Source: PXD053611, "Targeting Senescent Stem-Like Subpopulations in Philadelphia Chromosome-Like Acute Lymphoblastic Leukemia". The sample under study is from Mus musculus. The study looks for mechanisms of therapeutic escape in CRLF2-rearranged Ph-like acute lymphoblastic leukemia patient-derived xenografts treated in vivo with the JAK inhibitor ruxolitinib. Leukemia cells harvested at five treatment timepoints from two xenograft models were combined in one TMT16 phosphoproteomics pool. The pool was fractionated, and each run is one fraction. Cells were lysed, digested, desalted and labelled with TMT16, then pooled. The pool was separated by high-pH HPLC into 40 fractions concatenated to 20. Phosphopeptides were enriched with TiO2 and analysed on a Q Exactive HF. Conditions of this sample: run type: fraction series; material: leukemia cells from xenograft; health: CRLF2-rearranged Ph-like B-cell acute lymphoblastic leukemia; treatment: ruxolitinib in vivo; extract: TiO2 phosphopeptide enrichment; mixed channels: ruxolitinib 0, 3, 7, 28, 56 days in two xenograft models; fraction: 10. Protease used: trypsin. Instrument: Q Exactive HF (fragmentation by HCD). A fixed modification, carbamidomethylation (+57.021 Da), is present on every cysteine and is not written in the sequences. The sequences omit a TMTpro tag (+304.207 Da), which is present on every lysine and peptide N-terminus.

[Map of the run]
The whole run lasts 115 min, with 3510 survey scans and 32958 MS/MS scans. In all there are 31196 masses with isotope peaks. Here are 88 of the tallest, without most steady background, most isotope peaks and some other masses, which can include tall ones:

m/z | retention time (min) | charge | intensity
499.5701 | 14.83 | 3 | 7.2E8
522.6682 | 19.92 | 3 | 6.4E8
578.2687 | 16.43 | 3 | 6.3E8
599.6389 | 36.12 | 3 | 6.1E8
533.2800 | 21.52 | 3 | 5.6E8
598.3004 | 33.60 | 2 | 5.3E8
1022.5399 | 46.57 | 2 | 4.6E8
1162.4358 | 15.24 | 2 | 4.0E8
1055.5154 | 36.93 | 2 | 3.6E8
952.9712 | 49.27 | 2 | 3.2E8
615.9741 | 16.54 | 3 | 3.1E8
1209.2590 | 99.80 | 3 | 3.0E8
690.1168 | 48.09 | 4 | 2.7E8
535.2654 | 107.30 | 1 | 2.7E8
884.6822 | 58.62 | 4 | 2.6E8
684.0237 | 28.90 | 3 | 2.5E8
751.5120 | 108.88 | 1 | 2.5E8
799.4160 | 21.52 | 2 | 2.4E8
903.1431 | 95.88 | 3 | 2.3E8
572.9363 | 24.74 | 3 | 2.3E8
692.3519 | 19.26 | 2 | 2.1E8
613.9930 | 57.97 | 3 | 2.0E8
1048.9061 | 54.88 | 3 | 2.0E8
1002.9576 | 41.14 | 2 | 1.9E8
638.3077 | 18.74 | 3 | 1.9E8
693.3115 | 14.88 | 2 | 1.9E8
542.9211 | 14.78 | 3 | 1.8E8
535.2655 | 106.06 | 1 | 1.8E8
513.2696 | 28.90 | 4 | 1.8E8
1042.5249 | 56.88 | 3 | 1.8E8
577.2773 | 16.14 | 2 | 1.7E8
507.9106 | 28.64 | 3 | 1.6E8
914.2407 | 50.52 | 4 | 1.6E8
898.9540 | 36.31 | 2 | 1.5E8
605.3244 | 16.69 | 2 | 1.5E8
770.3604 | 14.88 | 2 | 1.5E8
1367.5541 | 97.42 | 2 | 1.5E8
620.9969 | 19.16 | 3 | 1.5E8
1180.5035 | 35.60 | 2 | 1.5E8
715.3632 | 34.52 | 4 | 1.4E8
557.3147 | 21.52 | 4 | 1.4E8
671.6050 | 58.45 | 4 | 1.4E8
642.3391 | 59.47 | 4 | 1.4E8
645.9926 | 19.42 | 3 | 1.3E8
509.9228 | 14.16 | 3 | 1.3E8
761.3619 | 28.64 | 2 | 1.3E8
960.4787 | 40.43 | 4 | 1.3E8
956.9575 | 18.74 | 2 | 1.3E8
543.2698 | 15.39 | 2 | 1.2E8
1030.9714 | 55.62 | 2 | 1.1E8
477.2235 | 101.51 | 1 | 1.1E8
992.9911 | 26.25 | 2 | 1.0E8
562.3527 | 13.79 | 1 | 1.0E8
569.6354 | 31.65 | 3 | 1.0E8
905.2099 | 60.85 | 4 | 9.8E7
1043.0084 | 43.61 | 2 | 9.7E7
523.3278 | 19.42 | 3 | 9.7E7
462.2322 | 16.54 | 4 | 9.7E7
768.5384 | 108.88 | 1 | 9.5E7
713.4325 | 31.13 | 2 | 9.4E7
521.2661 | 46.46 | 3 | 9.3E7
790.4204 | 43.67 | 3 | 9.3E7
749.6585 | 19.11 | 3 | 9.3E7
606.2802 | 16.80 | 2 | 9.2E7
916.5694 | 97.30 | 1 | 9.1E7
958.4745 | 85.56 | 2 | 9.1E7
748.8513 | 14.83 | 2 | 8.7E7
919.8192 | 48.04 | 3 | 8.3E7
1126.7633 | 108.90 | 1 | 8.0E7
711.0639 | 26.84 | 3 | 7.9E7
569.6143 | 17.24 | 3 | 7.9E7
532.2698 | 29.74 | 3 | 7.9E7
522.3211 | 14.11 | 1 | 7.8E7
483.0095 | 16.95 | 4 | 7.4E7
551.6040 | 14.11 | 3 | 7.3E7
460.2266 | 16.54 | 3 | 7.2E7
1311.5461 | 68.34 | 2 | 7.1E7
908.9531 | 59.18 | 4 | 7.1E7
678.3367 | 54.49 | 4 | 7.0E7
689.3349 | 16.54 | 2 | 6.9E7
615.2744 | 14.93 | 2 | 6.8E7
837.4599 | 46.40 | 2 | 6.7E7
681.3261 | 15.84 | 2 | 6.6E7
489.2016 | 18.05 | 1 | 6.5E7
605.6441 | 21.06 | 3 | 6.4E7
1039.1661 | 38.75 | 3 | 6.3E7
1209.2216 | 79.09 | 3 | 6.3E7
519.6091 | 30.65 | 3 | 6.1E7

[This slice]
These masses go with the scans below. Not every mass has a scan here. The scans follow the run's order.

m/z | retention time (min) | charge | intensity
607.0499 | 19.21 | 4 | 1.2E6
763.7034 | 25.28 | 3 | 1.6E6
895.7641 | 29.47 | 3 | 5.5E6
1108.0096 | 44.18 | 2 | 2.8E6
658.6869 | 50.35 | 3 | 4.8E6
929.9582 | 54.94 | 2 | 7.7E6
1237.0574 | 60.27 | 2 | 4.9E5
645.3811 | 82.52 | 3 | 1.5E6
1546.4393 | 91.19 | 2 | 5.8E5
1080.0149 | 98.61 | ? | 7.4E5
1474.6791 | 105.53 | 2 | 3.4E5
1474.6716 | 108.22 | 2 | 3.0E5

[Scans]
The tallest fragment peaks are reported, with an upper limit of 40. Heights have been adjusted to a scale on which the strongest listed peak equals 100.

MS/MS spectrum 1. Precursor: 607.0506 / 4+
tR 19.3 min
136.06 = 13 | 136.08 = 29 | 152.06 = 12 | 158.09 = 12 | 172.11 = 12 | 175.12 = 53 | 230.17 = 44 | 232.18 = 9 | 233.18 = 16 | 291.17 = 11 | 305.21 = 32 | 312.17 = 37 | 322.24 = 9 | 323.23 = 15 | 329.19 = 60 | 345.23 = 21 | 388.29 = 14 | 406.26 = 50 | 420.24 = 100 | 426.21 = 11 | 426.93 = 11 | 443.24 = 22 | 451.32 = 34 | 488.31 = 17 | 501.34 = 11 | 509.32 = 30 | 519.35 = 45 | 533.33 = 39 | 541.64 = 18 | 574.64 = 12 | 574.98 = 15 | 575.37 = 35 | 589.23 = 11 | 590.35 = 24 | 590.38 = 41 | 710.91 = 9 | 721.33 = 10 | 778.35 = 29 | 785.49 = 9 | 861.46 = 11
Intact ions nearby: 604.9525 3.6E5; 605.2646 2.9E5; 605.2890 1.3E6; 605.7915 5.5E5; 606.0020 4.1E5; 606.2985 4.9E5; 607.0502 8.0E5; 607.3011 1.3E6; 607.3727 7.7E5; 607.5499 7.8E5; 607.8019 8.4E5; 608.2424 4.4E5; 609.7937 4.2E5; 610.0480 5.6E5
Labelled peaks:
- y1 +R, 175.12
- y3 +PG, 329.19
- y4 +N, 443.24
- y6 +DY, 721.33
- y7 +G, 778.35
- y1-17, 158.09
- y3-17, 312.17
- y4-17, 426.21
- b8-98^2, 710.91
- b11-98^2, 861.46
- imm Y, 136.08
- whole tag, 305.21
Possible sequences:
- RKAS[Phospho]GSENEGDYNPGR (confidence 0.45)
- RKASGS[Phospho]ENEGDYNPGR (confidence 0.40)

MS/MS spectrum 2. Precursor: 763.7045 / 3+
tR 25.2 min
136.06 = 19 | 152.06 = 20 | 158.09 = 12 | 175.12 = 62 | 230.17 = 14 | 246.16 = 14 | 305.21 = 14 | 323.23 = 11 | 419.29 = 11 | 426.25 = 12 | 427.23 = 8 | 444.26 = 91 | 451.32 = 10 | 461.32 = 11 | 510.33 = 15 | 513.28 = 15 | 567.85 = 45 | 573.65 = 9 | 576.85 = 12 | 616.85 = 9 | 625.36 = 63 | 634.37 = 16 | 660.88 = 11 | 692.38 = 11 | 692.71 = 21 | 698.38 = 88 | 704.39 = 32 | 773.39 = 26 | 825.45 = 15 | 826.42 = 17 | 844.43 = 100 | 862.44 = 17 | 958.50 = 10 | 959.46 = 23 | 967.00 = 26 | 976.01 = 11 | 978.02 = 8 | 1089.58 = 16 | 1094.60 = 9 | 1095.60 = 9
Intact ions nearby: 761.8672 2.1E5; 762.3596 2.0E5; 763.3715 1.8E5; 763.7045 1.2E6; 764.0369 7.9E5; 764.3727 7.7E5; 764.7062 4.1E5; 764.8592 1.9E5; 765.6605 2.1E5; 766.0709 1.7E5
Labelled peaks:
- y1 +R, 175.12
- y2 +A, 246.16
- y4 +PT, 444.26
- b1 +R, 461.32
- y1-17, 158.09
- y4-18, 426.25
- y4-17, 427.23
- y5-98, 513.28
- y7-98, 773.39
- y8-98, 844.43
- y9-98, 959.46
- b4-98^2, 510.33
- b5-98^2, 567.85
- b6-98^2, 625.36
- b7-98^2, 660.88
- whole tag, 305.21
Possible sequences:
- RKGS[Phospho]DDAPYS[Phospho]PTAR (confidence 0.99)

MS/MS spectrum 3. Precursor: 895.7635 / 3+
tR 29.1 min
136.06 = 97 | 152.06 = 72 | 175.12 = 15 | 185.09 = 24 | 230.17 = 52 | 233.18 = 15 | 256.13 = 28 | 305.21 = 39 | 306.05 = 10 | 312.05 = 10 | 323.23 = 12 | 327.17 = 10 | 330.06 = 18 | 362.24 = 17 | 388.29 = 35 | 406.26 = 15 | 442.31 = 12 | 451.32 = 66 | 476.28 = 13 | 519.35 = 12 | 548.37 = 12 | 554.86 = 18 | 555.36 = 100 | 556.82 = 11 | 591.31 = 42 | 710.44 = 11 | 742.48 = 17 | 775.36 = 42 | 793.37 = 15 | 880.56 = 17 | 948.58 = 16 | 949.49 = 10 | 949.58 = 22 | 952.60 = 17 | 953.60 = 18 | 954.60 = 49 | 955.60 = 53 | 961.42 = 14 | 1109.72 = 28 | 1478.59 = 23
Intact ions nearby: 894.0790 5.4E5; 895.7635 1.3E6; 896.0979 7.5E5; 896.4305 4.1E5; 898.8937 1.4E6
Labelled peaks:
- y1 +K, 451.32
- y2^2 +K, 442.31
- y4 +PE, 1109.72
- y4^2, 555.36
- b1 +G, 362.24
- b2 +N, 476.28
- b3 +D, 591.31
- b5-98, 775.36
- b7-98, 961.42
- b12-98, 1478.59
- whole tag, 305.21
Possible sequences:
- GNDS[Phospho]DGEAESDDPEKK (confidence 0.85)
- GNDSDGEAES[Phospho]DDPEKK (confidence 0.15)

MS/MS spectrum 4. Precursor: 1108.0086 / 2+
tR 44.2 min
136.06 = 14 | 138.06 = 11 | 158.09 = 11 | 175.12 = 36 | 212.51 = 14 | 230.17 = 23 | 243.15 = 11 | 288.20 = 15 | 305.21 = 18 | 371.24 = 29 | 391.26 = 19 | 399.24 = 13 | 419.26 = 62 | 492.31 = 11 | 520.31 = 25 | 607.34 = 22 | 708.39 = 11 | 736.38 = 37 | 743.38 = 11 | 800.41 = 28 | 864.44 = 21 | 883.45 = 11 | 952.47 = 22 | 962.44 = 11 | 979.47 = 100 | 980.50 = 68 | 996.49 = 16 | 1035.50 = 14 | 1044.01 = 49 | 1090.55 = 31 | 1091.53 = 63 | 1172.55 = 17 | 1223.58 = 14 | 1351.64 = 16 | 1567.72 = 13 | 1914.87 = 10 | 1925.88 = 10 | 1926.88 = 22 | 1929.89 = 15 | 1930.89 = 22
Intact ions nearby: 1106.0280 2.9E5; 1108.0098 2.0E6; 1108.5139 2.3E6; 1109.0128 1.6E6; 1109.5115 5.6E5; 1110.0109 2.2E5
Labelled peaks:
- y1 +R, 175.12
- y2 +I, 288.20
- b1 +N, 419.26
- b2 +T, 520.31
- b3 +S, 607.34
- b4 +E, 736.38
- b5 +Q, 864.44
- b6 +D, 979.47
- y1-17, 158.09
- y3-64, 371.24
- y6-64, 743.38
- y7-64, 800.41
- y10-64, 1172.55
- b6-17, 962.44
- a1, 391.26
- a2, 492.31
- a4, 708.39
- whole tag, 305.21
Possible sequences:
- NTSEQDQPM[Oxidation]GGWEM[Oxidation]IR (confidence 0.90)

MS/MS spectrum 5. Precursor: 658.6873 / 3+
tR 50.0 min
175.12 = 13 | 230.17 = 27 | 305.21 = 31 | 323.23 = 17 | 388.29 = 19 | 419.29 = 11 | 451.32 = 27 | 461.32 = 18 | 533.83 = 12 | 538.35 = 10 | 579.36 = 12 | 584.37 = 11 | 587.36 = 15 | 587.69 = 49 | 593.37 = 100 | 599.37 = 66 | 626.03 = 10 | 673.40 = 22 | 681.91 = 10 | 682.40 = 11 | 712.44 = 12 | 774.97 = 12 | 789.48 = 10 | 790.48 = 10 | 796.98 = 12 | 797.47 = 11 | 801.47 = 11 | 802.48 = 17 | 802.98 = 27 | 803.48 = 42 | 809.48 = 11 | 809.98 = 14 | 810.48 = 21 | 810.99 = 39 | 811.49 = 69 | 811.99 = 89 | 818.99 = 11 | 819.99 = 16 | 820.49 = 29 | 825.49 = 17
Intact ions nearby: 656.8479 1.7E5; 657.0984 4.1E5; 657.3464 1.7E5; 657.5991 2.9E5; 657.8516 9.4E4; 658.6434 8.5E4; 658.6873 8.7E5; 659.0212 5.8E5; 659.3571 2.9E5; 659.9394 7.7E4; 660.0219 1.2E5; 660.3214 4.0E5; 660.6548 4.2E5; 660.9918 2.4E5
Labelled peaks:
- y1 +K, 451.32
- y2 +S, 538.35
- y5 +AST, 797.47
- y7^2 +LR, 533.83
- b1 +R, 461.32
- prec-98^3, 626.03
- whole tag, 305.21
Possible sequences:
- RLS[Phospho]S[Phospho]LRASTSK (confidence 0.45)
- RLSS[Phospho]LRAST[Phospho]SK (confidence 0.15)
- RLS[Phospho]SLRAST[Phospho]SK (confidence 0.15)
- RLSSLRAS[Phospho]T[Phospho]SK (confidence 0.05)

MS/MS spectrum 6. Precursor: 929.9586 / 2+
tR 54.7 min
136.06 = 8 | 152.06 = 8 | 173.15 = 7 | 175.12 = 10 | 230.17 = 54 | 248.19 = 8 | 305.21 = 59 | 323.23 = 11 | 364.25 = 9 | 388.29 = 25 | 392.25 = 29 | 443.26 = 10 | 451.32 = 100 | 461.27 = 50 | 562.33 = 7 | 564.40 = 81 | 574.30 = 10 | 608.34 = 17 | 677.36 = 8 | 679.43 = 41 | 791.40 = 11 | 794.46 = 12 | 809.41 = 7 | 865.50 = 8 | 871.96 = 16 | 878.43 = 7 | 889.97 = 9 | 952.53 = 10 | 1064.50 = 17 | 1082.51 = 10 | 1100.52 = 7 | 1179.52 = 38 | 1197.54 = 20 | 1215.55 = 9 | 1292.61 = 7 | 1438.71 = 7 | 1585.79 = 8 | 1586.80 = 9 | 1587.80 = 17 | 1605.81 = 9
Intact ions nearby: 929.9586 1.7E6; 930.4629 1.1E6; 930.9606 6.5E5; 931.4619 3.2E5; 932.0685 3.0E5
Labelled peaks:
- y1 +K, 451.32
- y2 +I, 564.40
- y3 +D, 679.43
- y4 +D, 794.46
- y5 +A, 865.50
- y6 +S, 952.53
- b1 +S, 392.25
- b2-98, 461.27
- b3-98, 608.34
- b5-98, 809.41
- b8-98, 1082.51
- b9-98, 1197.54
- a1, 364.25
- whole tag, 305.21
Possible sequences:
- SS[Phospho]FSNSADDIK (confidence 0.90)
- SSFS[Phospho]NSADDIK (confidence 0.10)

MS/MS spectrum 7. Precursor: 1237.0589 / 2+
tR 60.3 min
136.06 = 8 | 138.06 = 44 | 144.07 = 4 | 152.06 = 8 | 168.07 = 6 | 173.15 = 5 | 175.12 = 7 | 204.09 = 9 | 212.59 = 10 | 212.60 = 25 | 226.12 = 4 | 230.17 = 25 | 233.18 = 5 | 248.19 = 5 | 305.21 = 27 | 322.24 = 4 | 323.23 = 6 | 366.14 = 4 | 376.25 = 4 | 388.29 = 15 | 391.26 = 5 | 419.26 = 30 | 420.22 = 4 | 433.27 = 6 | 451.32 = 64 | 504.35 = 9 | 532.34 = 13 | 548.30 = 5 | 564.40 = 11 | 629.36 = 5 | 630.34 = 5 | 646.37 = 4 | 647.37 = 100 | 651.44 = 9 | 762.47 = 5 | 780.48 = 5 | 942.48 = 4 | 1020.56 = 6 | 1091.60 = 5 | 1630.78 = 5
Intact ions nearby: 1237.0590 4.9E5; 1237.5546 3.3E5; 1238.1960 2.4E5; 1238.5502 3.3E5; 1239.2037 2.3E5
Labelled peaks:
- y1 +K, 451.32
- y2 +I, 564.40
- y3 +S, 651.44
- y4 +E, 780.48
- b1 +N, 419.26
- b2 +L, 532.34
- b3 +D, 647.37
- y4-18, 762.47
- y7-98, 1020.56
- y8-98, 1091.60
- b3-18, 629.36
- b3-17, 630.34
- b6-98, 942.48
- a1, 391.26
- a2, 504.35
- whole tag, 305.21
Possible sequences:
- NLDPS[Phospho]EDEAS[Phospho]GNESIK (confidence 0.99)

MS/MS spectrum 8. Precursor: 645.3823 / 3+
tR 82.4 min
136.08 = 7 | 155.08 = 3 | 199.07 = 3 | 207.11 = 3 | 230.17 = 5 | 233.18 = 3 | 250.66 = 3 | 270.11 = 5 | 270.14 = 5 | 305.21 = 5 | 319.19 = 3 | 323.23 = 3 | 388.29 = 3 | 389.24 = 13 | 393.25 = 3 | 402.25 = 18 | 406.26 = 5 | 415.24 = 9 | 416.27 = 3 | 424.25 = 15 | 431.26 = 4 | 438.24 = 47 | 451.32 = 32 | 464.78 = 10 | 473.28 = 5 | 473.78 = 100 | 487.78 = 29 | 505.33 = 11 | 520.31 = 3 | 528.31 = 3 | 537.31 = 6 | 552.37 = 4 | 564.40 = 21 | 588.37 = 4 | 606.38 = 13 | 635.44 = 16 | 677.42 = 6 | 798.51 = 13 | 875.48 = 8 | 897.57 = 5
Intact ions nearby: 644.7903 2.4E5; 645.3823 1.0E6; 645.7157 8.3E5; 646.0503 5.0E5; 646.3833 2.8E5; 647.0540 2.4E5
Labelled peaks: nothing assigned
Possible sequences: unknown

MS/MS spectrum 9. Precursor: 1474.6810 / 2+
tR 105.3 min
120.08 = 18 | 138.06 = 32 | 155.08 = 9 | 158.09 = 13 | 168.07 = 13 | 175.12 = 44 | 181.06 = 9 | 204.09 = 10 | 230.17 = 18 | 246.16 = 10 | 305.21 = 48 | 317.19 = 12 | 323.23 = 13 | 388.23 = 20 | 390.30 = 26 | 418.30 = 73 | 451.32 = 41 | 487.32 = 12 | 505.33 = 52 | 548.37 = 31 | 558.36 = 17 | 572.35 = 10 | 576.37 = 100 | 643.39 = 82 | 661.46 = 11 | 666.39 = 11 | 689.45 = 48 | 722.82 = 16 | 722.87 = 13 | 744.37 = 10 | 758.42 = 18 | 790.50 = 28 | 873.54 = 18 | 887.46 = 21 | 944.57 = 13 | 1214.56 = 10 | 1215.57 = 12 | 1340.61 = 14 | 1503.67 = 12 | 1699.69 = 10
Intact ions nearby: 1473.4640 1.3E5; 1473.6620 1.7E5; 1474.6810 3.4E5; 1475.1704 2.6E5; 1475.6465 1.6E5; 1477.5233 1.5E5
Labelled peaks:
- y1 +R, 175.12
- y2 +A, 246.16
- y3 +A, 317.19
- y4 +A, 388.23
- y6 +AL, 572.35
- y7 +A, 643.39
- y8 +D, 758.42
- y9 +E, 887.46
- b1 +L, 418.30
- b2 +S, 505.33
- b3 +A, 576.37
- b4 +I, 689.45
- b5 +T, 790.50
- y1-17, 158.09
- y12-98, 1214.56
- b2-18, 487.32
- b3-18, 558.36
- b6-64, 873.54
- b7-64, 944.57
- a1, 390.30
- a3, 548.37
- a4, 661.46
- whole tag, 305.21
- y12-98 iso1, 1215.57
Possible sequences:
- LSAITM[Oxidation]ALQYGS[Phospho]ES[Phospho]EEDAALAAAR (confidence 0.40)
- LSAITM[Oxidation]ALQY[Phospho]GSES[Phospho]EEDAALAAAR (confidence 0.25)
- LSAITM[Oxidation]ALQY[Phospho]GS[Phospho]ESEEDAALAAAR (confidence 0.20)

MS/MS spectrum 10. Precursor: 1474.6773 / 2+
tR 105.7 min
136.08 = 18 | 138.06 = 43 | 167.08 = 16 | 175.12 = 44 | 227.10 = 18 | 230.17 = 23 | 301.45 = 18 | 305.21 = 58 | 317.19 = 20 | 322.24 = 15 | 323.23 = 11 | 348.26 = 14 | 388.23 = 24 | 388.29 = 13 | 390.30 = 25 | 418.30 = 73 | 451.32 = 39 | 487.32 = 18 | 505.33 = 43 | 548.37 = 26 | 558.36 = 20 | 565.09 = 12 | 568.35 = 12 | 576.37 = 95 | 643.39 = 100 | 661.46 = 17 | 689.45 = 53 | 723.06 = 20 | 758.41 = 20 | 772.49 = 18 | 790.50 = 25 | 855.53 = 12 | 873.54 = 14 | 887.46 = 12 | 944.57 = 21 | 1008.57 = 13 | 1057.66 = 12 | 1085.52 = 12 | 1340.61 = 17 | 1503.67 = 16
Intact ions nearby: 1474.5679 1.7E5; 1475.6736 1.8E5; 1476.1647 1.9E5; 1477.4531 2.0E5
Labelled peaks:
- y1 +R, 175.12
- y3 +AA, 317.19
- y4 +A, 388.23
- y7 +AAL, 643.39
- y8 +D, 758.41
- y9 +E, 887.46
- b1 +L, 418.30
- b2 +S, 505.33
- b3 +A, 576.37
- b4 +I, 689.45
- b5 +T, 790.50
- b7 +M[Oxidation]A, 1008.57
- y11-98, 1085.52
- b2-18, 487.32
- b3-18, 558.36
- b5-18, 772.49
- b6-64, 873.54
- b7-64, 944.57
- b8-64, 1057.66
- a1, 390.30
- a3, 548.37
- a4, 661.46
- imm Y, 136.08
- whole tag, 305.21
Possible sequences:
- LSAITM[Oxidation]ALQY[Phospho]GSES[Phospho]EEDAALAAAR (confidence 0.45)
- LSAITM[Oxidation]ALQYGS[Phospho]ES[Phospho]EEDAALAAAR (confidence 0.45)

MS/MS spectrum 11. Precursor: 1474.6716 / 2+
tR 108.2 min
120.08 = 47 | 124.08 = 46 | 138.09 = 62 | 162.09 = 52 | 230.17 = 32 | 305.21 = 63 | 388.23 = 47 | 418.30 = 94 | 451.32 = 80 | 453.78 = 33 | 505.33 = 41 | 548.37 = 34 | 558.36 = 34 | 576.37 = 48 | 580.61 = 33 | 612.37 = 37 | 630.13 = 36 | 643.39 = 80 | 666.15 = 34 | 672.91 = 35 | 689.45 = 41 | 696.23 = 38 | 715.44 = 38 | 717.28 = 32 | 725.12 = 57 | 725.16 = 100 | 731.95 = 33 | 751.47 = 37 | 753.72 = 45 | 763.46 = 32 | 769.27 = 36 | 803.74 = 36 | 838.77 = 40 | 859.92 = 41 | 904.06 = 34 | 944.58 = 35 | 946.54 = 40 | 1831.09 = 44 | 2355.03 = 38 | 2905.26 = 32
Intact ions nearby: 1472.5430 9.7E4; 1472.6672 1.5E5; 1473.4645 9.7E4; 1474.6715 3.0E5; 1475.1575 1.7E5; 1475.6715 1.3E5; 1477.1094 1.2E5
Labelled peaks:
- y4, 388.23
- y7 +AAL, 643.39
- b1 +L, 418.30
- b2 +S, 505.33
- b3 +A, 576.37
- b4 +I, 689.45
- b3-18, 558.36
- a3, 548.37
- whole tag, 305.21
Possible sequences:
- LSAIT[Phospho]M[Oxidation]ALQY[Phospho]GSESEEDAALAAAR (confidence 0.25)
- LSAIT[Phospho]M[Oxidation]ALQYGS[Phospho]ESEEDAALAAAR (confidence 0.20)
- LSAIT[Phospho]M[Oxidation]ALQYGSES[Phospho]EEDAALAAAR (confidence 0.20)
- LSAITM[Oxidation]ALQYGS[Phospho]ES[Phospho]EEDAALAAAR (confidence 0.10)

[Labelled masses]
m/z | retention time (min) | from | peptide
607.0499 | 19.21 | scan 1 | RKAS[Phospho]GSENEGDYNPGR (site uncertain)
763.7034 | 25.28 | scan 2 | RKGS[Phospho]DDAPYS[Phospho]PTAR
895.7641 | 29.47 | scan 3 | GNDS[Phospho]DGEAESDDPEKK (site uncertain)
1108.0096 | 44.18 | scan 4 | NTSEQDQPM[Oxidation]GGWEM[Oxidation]IR
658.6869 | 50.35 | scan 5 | RLS[Phospho]S[Phospho]LRASTSK (only a guess)
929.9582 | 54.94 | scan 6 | SS[Phospho]FSNSADDIK (site uncertain)
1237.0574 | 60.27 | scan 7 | NLDPS[Phospho]EDEAS[Phospho]GNESIK
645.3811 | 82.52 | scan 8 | unlabelled
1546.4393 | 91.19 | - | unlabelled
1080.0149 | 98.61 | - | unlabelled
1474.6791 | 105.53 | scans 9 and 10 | LSAITM[Oxidation]ALQY[Phospho]GSES[Phospho]EEDAALAAAR (site uncertain)
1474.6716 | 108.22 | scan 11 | LSAIT[Phospho]M[Oxidation]ALQY[Phospho]GSESEEDAALAAAR (only a guess)